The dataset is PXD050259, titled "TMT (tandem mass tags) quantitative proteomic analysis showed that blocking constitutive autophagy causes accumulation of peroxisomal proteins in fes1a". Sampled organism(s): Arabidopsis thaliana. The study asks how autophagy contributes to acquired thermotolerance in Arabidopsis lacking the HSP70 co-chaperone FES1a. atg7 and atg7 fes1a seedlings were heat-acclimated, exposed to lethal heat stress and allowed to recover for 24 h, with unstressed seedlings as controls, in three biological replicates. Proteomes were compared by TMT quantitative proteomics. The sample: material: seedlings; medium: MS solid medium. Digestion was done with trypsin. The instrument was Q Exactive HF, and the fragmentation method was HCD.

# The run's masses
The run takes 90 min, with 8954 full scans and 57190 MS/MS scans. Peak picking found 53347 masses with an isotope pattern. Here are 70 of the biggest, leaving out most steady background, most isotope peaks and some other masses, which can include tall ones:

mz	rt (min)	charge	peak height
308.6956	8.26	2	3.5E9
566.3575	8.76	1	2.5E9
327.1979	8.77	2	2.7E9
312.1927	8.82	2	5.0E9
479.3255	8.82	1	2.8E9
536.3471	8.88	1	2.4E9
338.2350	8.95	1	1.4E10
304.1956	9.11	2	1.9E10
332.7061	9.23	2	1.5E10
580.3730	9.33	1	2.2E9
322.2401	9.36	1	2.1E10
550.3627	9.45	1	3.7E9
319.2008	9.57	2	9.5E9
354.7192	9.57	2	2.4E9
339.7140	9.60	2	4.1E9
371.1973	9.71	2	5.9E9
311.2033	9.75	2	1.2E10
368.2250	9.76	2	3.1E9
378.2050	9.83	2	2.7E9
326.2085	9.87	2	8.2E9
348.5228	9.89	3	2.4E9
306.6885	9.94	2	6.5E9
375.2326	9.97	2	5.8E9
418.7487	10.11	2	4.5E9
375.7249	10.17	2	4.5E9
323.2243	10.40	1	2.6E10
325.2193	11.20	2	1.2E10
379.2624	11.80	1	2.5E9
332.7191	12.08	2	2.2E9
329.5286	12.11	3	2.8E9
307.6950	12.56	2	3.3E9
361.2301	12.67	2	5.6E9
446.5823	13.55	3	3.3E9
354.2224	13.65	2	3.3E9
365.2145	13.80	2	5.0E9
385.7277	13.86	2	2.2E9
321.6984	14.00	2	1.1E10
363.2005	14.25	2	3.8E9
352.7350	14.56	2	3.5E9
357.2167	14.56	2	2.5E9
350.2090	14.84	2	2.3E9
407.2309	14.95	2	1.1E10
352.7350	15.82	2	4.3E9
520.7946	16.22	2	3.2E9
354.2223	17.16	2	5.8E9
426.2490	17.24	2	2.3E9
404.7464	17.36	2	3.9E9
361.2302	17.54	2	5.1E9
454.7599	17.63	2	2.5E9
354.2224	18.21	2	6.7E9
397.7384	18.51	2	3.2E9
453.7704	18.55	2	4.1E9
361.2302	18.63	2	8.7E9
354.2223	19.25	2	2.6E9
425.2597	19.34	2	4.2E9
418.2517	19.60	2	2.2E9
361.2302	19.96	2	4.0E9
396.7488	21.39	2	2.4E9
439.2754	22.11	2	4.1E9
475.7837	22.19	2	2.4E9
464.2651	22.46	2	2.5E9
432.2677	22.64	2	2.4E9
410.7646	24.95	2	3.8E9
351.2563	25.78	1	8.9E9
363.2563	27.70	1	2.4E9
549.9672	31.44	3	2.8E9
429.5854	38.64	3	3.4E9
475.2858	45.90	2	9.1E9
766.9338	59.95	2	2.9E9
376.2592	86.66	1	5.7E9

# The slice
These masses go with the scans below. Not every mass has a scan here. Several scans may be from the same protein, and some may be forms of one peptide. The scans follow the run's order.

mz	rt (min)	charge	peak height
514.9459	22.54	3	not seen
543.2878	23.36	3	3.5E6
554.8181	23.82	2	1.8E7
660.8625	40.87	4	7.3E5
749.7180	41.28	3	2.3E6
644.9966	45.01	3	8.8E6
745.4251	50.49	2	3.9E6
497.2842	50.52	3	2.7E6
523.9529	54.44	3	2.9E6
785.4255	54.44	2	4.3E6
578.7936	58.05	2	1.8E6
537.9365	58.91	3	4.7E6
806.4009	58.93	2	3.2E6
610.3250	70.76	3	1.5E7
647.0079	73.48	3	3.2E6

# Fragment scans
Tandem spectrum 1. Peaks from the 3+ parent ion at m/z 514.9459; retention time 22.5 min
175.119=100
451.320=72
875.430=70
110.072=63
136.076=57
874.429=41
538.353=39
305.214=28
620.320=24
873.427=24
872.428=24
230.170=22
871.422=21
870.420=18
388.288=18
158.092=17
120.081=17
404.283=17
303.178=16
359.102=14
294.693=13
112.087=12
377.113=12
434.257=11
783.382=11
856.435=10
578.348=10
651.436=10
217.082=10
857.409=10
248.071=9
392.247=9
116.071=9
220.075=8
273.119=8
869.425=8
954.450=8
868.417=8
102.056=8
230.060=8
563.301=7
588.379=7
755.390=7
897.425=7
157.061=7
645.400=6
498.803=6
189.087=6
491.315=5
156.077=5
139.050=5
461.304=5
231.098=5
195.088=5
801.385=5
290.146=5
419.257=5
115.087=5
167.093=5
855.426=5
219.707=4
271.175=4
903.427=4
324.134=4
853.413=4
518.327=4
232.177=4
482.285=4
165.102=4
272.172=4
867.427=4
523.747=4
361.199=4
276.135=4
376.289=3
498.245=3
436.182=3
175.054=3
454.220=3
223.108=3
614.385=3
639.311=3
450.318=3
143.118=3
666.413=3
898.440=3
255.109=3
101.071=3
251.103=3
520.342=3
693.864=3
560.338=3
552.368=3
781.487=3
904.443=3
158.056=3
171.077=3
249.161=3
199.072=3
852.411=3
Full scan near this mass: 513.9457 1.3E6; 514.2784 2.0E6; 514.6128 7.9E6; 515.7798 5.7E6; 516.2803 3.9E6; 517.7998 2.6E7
Fragment matches: [(102.06, "E immonium"), (110.07, "H immonium"), (136.08, "Y immonium"), (294.69, "y2^2+"), (305.21, "whole tag"), (434.26, "b1"), (451.32, "y1"), (563.30, "b2"), (588.38, "y2"), (620.32, "b3"), (645.40, "y3"), (755.39, "a4"), (783.38, "b4"), (897.43, "b5"), (954.45, "b6")]
Proposed sequence: (tmtpro)-EEGYNGHK(tmtpro) with an M+1 precursor [0.99]
Protein: Probable protein phosphatase 2C 62 (At4g33500, Q93V88)

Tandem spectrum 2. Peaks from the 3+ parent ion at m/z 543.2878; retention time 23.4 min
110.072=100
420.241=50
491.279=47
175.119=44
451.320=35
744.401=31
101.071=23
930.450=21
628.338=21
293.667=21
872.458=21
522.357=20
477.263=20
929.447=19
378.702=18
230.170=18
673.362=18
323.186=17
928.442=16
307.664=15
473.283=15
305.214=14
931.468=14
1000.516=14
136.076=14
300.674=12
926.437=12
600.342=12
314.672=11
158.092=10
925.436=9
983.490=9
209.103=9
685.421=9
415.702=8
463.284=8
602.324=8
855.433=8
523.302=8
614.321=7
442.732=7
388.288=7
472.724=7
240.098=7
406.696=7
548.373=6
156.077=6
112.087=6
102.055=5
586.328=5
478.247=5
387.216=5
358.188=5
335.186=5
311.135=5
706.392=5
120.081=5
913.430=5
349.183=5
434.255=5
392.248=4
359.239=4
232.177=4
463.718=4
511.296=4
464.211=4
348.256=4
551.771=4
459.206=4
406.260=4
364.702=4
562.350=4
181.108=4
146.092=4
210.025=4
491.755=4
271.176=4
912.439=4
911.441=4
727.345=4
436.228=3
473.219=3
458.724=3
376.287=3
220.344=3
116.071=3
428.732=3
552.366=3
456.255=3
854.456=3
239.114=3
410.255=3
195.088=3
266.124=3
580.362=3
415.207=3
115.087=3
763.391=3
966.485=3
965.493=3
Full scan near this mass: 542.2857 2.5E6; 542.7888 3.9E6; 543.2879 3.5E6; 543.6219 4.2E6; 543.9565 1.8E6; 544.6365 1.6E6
Fragment matches: [(101.07, "Q immonium"), (102.06, "E immonium"), (110.07, "H immonium"), (112.09, "R-NH3 immonium"), (158.09, "y1-NH3"), (175.12, "y1"), (181.11, "internal-AH-CO"), (209.10, "internal-AH"), (266.12, "internal-HQ"), (271.18, "y2-NH3"), (305.21, "whole tag"), (314.67, "b3^2+"), (359.24, "y3"), (378.70, "b4^2+"), (392.25, "a1"), (420.24, "b1"), (442.73, "b5^2+"), (456.26, "y4-NH3"), (463.28, "a2"), (473.28, "y4"), (478.25, "b6^2+"), (491.28, "b2"), (491.76, "y9-H2O^2+"), (600.34, "a3"), (602.32, "y5"), (628.34, "b3"), (673.36, "y6"), (744.40, "y7"), (854.46, "y8-H2O"), (855.43, "y8-NH3"), (872.46, "y8"), (983.49, "y9-NH3"), (1000.52, "y9")]
Proposed sequence: (tmtpro)-DAHQQAAENALR [0.99]
Protein: RNA polymerase II C-terminal domain phosphatase-like 2 (CPL2, Q5YDB5)

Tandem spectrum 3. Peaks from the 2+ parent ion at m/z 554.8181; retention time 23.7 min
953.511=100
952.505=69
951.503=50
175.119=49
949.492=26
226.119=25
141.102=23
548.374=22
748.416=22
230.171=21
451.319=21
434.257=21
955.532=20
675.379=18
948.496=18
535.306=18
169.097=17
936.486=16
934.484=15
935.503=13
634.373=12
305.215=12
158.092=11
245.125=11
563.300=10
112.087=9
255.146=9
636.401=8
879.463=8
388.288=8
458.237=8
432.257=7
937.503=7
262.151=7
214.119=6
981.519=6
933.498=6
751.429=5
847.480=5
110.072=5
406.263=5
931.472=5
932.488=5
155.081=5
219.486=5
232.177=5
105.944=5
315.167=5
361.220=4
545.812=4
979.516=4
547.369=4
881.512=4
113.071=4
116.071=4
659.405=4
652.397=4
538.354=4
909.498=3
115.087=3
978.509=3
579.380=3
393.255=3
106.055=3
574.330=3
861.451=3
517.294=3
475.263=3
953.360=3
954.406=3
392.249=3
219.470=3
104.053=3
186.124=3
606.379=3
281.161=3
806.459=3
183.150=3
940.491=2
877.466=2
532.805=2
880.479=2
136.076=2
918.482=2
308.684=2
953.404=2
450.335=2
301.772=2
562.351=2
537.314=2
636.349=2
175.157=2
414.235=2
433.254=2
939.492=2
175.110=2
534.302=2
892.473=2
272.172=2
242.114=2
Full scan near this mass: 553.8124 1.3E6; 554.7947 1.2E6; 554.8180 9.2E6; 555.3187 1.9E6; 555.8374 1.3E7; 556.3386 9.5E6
Fragment matches: [(112.09, "R-NH3 immonium"), (158.09, "y1-NH3"), (175.12, "y1"), (245.13, "y2-NH3"), (262.15, "y2"), (305.22, "whole tag"), (315.17, "internal-TVN"), (361.22, "y3"), (406.26, "a1"), (414.24, "internal-TVNV"), (434.26, "b1"), (458.24, "y4-NH3"), (475.26, "y4"), (517.29, "b2-H2O"), (535.31, "b2"), (545.81, "precursor-H2O^2+"), (574.33, "y5"), (606.38, "a3"), (634.37, "b3"), (675.38, "y6"), (748.42, "b4"), (847.48, "b5")]
Proposed sequence: (tmtpro)-ETVNVSR [0.90]
Protein: Probable protein phosphatase 2C 62 (At4g33500, Q93V88)

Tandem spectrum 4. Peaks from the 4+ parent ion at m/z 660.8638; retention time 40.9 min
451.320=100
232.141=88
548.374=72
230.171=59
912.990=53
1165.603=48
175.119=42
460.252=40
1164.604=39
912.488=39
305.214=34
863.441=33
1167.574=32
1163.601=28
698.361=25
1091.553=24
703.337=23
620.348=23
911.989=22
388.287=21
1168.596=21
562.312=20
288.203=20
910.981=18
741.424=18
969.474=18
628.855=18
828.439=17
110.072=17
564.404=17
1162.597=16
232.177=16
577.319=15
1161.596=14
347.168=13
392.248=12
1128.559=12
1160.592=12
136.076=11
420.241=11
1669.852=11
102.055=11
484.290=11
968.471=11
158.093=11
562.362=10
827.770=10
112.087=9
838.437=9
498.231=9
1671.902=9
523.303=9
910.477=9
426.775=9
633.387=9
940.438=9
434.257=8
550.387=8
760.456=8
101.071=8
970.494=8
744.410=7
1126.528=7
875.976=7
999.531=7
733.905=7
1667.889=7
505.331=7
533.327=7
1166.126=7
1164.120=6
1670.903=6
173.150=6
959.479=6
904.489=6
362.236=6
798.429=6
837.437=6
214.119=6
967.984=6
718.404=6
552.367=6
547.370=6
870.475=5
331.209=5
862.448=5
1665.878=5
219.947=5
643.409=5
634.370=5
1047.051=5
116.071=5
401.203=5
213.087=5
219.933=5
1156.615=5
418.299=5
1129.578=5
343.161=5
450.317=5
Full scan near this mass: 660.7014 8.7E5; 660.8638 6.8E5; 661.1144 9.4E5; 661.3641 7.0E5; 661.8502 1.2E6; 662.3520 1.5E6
Fragment matches: [(102.06, "E immonium"), (112.09, "R-NH3 immonium"), (305.21, "whole tag"), (392.25, "a1"), (420.24, "b1"), (426.78, "b2^2+"), (451.32, "y1"), (484.29, "b3^2+"), (498.23, "internal-ERPD"), (523.30, "y6^2+"), (548.37, "y2"), (577.32, "b5^2+"), (698.36, "b13^3+"), (733.91, "b8^2+"), (744.41, "y10^2+"), (760.46, "y4"), (798.43, "b9^2+"), (828.44, "y12-H2O^2+"), (837.44, "y12^2+"), (1047.05, "b13^2+")]
Proposed sequence: (tmtpro)-DK(tmtpro)DADLAEEERPDPK(tmtpro) [0.99]
Protein: Bystin (ENP1, Q8RWS4)

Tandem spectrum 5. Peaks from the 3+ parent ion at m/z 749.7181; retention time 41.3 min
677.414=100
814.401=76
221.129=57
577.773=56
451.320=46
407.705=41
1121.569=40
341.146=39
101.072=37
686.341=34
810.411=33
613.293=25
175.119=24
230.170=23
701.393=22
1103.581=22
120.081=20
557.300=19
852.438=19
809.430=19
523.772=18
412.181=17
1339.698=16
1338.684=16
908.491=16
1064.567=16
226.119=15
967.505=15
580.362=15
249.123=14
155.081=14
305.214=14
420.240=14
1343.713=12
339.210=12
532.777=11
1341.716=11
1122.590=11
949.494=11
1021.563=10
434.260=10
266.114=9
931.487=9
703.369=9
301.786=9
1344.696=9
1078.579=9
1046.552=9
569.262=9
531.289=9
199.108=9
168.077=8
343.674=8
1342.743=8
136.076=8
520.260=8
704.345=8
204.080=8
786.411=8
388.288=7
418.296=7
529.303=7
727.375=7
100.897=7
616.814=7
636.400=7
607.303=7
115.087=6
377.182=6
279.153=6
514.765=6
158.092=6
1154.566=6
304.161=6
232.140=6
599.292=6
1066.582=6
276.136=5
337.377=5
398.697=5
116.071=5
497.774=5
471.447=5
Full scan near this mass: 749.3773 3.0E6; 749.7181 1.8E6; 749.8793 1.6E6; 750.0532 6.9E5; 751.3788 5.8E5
Fragment matches: [(101.07, "Q immonium"), (279.15, "b2^2+"), (305.21, "whole tag"), (339.21, "y3^2+"), (341.15, "internal-PQD"), (343.67, "b3^2+"), (398.70, "b4-H2O^2+"), (407.71, "b4^2+"), (412.18, "internal-PQDA"), (420.24, "b1"), (451.32, "y1"), (520.26, "b6^2+"), (529.30, "a2"), (557.30, "b2"), (569.26, "b7-NH3^2+"), (577.77, "b7^2+"), (580.36, "y2"), (613.29, "b8^2+"), (677.41, "y3"), (686.34, "b3"), (786.41, "a4"), (814.40, "b4"), (908.49, "y5"), (1021.56, "y6")]
Proposed sequence: (tmtpro)-DHEQPQDALC(cam)APEK(tmtpro) with an M+1 precursor [0.99]
Protein: Beta-amylase 1, chloroplastic (BAM1, Q9LIR6)

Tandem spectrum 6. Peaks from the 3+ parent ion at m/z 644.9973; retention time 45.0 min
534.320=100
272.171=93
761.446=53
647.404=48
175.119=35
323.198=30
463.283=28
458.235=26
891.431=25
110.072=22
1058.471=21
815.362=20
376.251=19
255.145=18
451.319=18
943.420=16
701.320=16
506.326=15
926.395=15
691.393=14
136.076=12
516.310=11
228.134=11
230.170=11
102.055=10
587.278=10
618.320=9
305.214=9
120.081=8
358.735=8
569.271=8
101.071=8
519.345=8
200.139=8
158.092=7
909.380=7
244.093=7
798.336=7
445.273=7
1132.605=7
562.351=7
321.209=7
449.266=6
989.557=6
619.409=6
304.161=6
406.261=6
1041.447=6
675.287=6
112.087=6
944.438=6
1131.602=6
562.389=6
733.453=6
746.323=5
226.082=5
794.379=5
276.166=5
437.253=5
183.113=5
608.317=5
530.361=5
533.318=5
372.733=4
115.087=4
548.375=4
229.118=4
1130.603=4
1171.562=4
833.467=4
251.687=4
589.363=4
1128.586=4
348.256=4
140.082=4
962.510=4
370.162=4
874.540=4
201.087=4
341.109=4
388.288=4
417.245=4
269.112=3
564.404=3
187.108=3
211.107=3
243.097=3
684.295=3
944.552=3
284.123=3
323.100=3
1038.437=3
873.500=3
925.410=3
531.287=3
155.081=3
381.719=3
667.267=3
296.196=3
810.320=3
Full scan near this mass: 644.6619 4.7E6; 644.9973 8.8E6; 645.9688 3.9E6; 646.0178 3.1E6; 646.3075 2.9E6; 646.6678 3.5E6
Fragment matches: [(101.07, "Q immonium"), (102.06, "E immonium"), (112.09, "R-NH3 immonium"), (158.09, "y1-NH3"), (175.12, "y1"), (200.14, "internal-LN-CO"), (228.13, "internal-LN"), (229.12, "internal-LD"), (244.09, "internal-DQ"), (255.15, "y2-NH3"), (272.17, "y2"), (284.12, "internal-GEP"), (305.21, "whole tag"), (348.26, "a1"), (376.25, "b1"), (445.27, "b2-H2O"), (458.24, "y4"), (463.28, "b2"), (506.33, "a3"), (516.31, "b3-H2O"), (534.32, "b3"), (569.27, "y5-H2O"), (587.28, "y5"), (619.41, "a4"), (647.40, "b4"), (684.30, "y6-NH3"), (701.32, "y6"), (733.45, "a5"), (761.45, "b5"), (798.34, "y7-NH3"), (815.36, "y7"), (925.41, "y8-H2O"), (926.40, "y8-NH3"), (943.42, "y8"), (989.56, "b7")]
Proposed sequence: (tmtpro)-ASALNLDQNNEGEPR with an M+1 precursor [0.90]
Likely co-fragmented peptide: (tmtpro)-SGIEAAEYAC(cam)EM(ox)QR, charge 3, m/z 645.64; its peaks: b2 449.27, b3 562.35, b4 691.39, y6 810.32, b6 833.47, b7 962.51

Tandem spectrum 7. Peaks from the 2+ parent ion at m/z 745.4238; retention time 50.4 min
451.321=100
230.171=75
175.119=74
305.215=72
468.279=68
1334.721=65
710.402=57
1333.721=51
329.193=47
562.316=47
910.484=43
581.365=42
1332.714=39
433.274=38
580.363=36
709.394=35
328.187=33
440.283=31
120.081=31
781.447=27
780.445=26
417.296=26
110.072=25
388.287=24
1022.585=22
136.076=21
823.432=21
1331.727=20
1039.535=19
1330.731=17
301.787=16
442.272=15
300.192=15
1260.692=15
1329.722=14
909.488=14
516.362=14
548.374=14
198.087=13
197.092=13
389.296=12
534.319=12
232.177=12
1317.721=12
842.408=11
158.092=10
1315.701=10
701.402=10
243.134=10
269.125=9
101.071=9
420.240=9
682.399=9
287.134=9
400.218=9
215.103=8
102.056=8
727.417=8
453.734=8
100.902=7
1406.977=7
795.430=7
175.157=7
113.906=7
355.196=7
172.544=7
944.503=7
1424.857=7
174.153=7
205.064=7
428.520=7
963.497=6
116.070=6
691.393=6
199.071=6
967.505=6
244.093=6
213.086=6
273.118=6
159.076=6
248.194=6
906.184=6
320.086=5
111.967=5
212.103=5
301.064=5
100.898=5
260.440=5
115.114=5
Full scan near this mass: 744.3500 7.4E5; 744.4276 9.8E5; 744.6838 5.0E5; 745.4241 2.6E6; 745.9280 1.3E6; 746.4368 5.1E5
Fragment matches: [(102.06, "E immonium"), (136.08, "Y immonium"), (305.22, "whole tag"), (440.28, "a1"), (451.32, "y1"), (468.28, "b1"), (580.36, "y2"), (581.37, "b2"), (691.39, "y3-H2O"), (709.39, "y3"), (710.40, "b3"), (780.45, "y4"), (781.45, "b4"), (909.49, "y5"), (910.48, "b5"), (1022.59, "y6"), (1039.54, "b6")]
Proposed sequence: (tmtpro)-YLEAEEK(tmtpro) [0.99]
Protein: Probable protein phosphatase 2C 62 (At4g33500, Q93V88)

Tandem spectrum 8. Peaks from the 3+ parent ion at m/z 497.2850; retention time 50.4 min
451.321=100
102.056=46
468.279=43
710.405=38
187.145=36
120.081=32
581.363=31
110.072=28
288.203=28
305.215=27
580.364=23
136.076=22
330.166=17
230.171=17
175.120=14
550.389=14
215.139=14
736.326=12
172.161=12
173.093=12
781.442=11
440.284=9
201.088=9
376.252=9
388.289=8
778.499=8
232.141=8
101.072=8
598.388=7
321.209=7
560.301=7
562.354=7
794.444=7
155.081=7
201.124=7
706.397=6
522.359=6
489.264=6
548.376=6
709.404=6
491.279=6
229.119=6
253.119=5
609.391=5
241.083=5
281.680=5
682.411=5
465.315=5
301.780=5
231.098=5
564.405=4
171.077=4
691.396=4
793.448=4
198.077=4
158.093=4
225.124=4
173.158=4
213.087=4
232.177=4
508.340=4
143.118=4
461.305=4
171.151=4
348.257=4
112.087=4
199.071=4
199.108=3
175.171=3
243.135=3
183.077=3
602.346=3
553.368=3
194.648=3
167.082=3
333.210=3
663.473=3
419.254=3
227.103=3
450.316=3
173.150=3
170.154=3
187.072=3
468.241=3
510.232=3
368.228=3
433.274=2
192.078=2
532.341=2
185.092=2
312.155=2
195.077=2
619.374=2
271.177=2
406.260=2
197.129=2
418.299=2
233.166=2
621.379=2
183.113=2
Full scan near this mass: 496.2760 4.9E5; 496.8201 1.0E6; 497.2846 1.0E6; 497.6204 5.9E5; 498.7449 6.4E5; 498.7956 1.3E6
The same neutral mass as scan 7, in a different charge state and at about the same time. Shared peaks include scan 7's b1, b2, b3, b4, y1, y2 and y3.
Fragment matches: [(102.06, "E immonium"), (136.08, "Y immonium"), (281.68, "y2-H2O^2+"), (305.22, "whole tag"), (440.28, "a1"), (451.32, "y1"), (468.28, "b1"), (491.28, "precursor-H2O^3+"), (553.37, "a2"), (562.35, "y2-H2O"), (580.36, "y2"), (581.36, "b2"), (682.41, "a3"), (691.40, "y3-H2O"), (709.40, "y3"), (710.41, "b3"), (781.44, "b4")]
Proposed sequence: (tmtpro)-YLEAEEK(tmtpro) [0.95]
Protein: Probable protein phosphatase 2C 62 (At4g33500, Q93V88)

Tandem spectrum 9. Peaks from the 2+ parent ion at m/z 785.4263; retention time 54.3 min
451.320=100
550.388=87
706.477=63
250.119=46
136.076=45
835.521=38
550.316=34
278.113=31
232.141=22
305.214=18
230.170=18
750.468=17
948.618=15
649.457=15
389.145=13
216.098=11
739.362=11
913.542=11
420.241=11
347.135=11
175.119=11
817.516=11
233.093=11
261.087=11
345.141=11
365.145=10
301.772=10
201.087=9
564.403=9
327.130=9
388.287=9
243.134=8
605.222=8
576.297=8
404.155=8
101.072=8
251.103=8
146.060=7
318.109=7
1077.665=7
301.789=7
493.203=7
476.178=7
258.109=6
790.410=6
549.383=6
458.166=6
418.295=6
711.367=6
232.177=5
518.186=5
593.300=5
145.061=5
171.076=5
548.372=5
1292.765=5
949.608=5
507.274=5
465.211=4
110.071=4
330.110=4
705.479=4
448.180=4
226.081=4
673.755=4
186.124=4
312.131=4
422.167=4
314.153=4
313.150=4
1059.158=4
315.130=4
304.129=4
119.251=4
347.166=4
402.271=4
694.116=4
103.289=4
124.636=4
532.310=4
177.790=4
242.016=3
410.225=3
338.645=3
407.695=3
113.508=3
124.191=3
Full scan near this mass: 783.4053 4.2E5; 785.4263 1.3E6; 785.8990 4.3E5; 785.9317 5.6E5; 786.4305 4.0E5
Fragment matches: [(136.08, "Y immonium"), (145.06, "internal-SG"), (201.09, "internal-AE"), (216.10, "internal-SGA"), (233.09, "internal-YS-H2O"), (243.13, "internal-EL"), (250.12, "a2"), (251.10, "internal-YS"), (258.11, "internal-GAE"), (261.09, "b2-NH3"), (278.11, "b2"), (305.21, "whole tag"), (345.14, "internal-SGAE"), (347.14, "b3-H2O"), (365.15, "b3"), (404.16, "b4-H2O"), (422.17, "b4"), (451.32, "y1"), (465.21, "a5"), (476.18, "b5-NH3"), (493.20, "b5"), (550.39, "y2"), (605.22, "b6-NH3"), (649.46, "y3"), (706.48, "y4"), (817.52, "y5-H2O"), (835.52, "y5")]
Proposed sequence: NYSGAELEGVVK(tmtpro) [0.99]
Protein: Vesicle-fusing ATPase (NSF, Q9M0Y8)

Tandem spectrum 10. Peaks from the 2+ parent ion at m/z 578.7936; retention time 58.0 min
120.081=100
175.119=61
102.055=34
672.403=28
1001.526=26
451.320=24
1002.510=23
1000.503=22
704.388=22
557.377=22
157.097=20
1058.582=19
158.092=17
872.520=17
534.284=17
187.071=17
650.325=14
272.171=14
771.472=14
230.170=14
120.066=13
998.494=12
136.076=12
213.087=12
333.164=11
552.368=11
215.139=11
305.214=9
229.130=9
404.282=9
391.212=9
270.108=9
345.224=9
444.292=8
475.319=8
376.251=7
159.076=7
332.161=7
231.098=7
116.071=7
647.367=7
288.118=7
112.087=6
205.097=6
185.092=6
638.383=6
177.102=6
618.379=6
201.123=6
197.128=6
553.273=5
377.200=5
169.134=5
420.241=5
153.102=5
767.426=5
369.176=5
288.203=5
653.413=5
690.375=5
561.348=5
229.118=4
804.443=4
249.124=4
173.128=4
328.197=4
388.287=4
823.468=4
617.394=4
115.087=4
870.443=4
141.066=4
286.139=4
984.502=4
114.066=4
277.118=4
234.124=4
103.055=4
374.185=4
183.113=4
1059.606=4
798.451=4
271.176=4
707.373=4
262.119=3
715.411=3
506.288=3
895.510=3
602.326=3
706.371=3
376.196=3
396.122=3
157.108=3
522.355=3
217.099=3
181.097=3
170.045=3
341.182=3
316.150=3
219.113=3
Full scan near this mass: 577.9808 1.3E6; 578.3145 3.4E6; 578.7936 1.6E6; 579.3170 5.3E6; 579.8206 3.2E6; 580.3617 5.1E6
Fragment matches: -
Proposed sequence: unidentified

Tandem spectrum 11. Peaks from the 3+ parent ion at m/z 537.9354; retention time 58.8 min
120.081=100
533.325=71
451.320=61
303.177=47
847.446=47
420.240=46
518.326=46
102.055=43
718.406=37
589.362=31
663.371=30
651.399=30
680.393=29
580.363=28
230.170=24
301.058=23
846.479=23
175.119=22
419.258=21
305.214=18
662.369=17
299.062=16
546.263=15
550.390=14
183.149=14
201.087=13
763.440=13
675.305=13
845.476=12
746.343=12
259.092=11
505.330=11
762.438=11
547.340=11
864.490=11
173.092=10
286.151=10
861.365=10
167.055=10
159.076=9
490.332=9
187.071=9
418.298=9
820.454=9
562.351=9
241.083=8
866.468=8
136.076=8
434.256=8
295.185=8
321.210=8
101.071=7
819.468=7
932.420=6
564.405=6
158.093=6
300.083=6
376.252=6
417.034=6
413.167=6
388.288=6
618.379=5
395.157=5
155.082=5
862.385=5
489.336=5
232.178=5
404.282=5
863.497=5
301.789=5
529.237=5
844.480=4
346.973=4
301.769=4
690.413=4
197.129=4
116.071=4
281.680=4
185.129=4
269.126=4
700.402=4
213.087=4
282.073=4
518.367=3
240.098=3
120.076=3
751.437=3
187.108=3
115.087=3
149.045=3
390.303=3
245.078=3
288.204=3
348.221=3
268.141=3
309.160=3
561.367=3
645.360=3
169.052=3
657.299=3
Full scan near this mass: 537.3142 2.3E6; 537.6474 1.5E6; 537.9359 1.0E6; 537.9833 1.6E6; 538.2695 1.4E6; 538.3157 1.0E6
Fragment matches: [(101.07, "Q immonium"), (102.06, "E immonium"), (120.08, "F immonium"), (158.09, "y1-NH3"), (175.12, "y1"), (286.15, "y2-NH3"), (303.18, "y2"), (305.21, "whole tag"), (420.24, "b1"), (505.33, "a2"), (529.24, "y4-NH3"), (533.33, "b2"), (546.26, "y4"), (657.30, "y5-H2O"), (675.31, "y5"), (680.39, "b3"), (746.34, "y6"), (751.44, "b4"), (861.37, "y7"), (866.47, "b5")]
Proposed sequence: (tmtpro)-DLFADAEQDQR [0.99]
Protein: Vesicle-fusing ATPase (NSF, Q9M0Y8)

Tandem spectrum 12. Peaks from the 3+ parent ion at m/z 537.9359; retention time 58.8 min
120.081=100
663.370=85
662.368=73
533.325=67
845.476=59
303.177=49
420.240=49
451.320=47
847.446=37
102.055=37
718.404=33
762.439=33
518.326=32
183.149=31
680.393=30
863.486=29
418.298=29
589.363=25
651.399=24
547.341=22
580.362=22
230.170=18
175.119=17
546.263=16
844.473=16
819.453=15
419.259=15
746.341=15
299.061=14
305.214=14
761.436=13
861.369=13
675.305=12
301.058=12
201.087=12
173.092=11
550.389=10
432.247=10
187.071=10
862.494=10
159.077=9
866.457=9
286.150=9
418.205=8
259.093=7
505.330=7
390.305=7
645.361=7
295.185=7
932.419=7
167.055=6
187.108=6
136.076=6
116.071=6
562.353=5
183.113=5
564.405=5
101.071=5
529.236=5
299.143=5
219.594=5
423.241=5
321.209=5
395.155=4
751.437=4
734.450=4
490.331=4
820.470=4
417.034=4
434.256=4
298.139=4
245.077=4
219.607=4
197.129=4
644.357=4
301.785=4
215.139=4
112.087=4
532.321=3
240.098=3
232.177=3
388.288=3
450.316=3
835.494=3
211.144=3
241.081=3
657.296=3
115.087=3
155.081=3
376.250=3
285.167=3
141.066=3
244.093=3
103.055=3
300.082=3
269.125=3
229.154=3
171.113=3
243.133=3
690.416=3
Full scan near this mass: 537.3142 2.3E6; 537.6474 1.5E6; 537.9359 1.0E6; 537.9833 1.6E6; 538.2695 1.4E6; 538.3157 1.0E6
The same precursor as scan 11 and at about the same time. The peaks in common include that scan's b4, b5, y1, y2, y4, y5, y6 and y7.
Fragment matches: [(101.07, "Q immonium"), (102.06, "E immonium"), (112.09, "R-NH3 immonium"), (120.08, "F immonium"), (175.12, "y1"), (285.17, "y2-H2O"), (286.15, "y2-NH3"), (303.18, "y2"), (305.21, "whole tag"), (418.21, "y3"), (420.24, "b1"), (505.33, "a2"), (529.24, "y4-NH3"), (533.33, "b2"), (546.26, "y4"), (657.30, "y5-H2O"), (675.31, "y5"), (680.39, "b3"), (746.34, "y6"), (751.44, "b4"), (861.37, "y7"), (866.46, "b5")]
Proposed sequence: (tmtpro)-DLFADAEQDQR [0.99]
Protein: Vesicle-fusing ATPase (NSF, Q9M0Y8)

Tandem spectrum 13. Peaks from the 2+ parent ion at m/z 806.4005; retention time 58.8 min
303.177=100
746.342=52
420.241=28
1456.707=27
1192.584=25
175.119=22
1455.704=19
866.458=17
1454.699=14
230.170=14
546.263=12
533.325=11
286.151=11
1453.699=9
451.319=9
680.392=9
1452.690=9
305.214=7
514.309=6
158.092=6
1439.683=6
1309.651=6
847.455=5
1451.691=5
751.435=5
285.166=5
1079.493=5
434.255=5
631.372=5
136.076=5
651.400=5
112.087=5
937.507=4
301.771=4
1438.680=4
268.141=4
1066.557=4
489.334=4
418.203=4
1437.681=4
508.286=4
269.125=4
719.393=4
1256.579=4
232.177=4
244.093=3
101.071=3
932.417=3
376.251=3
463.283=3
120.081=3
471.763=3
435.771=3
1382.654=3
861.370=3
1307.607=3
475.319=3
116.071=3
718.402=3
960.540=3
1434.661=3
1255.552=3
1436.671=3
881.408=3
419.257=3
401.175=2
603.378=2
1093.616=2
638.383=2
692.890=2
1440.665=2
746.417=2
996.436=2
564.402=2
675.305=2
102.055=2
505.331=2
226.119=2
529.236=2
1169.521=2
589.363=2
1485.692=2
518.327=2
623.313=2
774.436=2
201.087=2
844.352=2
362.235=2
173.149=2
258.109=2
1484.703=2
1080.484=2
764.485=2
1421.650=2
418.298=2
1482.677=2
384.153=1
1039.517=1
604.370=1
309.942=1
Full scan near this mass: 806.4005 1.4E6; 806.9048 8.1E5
The same neutral mass as scan 12, at another charge and at about the same time. The peaks in common include that scan's b5, y1, y2, y3, y4, y5, y6 and y7.
Fragment matches: [(101.07, "Q immonium"), (102.06, "E immonium"), (112.09, "R-NH3 immonium"), (120.08, "F immonium"), (158.09, "y1-NH3"), (175.12, "y1"), (201.09, "internal-AE"), (244.09, "internal-QD"), (258.11, "internal-EQ"), (285.17, "y2-H2O"), (286.15, "y2-NH3"), (303.18, "y2"), (305.21, "whole tag"), (401.18, "y3-NH3"), (418.20, "y3"), (420.24, "b1"), (505.33, "a2"), (529.24, "y4-NH3"), (533.33, "b2"), (546.26, "y4"), (675.31, "y5"), (680.39, "b3"), (746.34, "y6"), (751.44, "b4"), (861.37, "y7"), (866.46, "b5"), (1437.68, "b10"), (1438.68, "b10 iso1"), (1439.68, "b10 iso2")]
Proposed sequence: (tmtpro)-DLFADAEQDQR [0.99]
Protein: Vesicle-fusing ATPase (NSF, Q9M0Y8)

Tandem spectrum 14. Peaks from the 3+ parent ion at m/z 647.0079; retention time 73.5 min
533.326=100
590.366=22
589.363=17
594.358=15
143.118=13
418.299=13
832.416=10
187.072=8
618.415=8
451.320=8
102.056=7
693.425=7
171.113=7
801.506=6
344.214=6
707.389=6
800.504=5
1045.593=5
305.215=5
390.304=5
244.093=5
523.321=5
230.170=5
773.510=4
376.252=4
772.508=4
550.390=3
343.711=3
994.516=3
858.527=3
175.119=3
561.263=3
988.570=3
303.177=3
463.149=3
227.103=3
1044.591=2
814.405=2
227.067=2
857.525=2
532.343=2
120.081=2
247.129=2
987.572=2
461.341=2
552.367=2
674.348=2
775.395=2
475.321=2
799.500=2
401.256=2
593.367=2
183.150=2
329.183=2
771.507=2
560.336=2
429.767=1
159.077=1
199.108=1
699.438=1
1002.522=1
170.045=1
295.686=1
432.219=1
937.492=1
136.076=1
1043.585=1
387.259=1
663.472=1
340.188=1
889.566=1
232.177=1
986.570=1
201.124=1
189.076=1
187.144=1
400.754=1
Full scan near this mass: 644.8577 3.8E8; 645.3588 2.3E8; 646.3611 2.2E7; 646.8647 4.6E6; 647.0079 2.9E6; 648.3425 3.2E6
Fragment matches: [(102.06, "E immonium"), (120.08, "F immonium"), (175.12, "y1"), (303.18, "y2"), (305.22, "whole tag"), (376.25, "b1"), (432.22, "y3"), (523.32, "b2"), (561.26, "y4"), (594.36, "b3"), (674.35, "y5"), (693.43, "b4"), (775.40, "y6"), (814.41, "y7-H2O"), (832.42, "y7"), (937.49, "b6"), (994.52, "b7"), (1002.52, "y9")]
Proposed sequence: (tmtpro)-AFAVEN(deam)GIGTIEEQR [0.90]
Protein: Beta-amylase 1, chloroplastic (BAM1, Q9LIR6)

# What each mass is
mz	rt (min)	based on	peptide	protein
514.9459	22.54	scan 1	(tmtpro)-EEGYNGHK(tmtpro) with an M+1 precursor	At4g33500
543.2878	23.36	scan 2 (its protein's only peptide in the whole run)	(tmtpro)-DAHQQAAENALR	CPL2 (rests on one peptide)
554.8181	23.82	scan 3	(tmtpro)-ETVNVSR	At4g33500
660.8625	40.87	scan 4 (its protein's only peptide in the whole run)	(tmtpro)-DK(tmtpro)DADLAEEERPDPK(tmtpro)	ENP1 (rests on one peptide)
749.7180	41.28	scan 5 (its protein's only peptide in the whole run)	(tmtpro)-DHEQPQDALC(cam)APEK(tmtpro) with an M+1 precursor	BAM1 (rests on one peptide)
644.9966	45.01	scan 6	(tmtpro)-ASALNLDQNNEGEPR with an M+1 precursor	-
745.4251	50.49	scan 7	(tmtpro)-YLEAEEK(tmtpro)	At4g33500
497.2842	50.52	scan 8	(tmtpro)-YLEAEEK(tmtpro)	At4g33500
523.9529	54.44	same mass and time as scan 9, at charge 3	NYSGAELEGVVK(tmtpro)	NSF
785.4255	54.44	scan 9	NYSGAELEGVVK(tmtpro)	NSF
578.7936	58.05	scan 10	unknown	-
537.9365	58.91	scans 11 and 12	(tmtpro)-DLFADAEQDQR	NSF
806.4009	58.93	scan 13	(tmtpro)-DLFADAEQDQR	NSF
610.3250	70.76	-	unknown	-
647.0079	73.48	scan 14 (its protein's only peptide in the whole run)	(tmtpro)-AFAVEN(deam)GIGTIEEQR	BAM1 (rests on one peptide)

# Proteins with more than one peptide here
- Scans 1, 3, 7 and 8: 3 peptides of Probable protein phosphatase 2C 62 (At4g33500, Q93V88). These scans cover residues 97-103, 171-177 and 698-705 of its 724 residues.
- Scans 5 and 14: 2 peptides of Beta-amylase 1, chloroplastic (BAM1, Q9LIR6). These scans cover residues 75-89 and 445-458 of its 575 residues.
- Scans 9, 11, 12 and 13: 2 peptides of Vesicle-fusing ATPase (NSF, Q9M0Y8). These scans cover residues 301-311 and 432-443 of its 742 residues.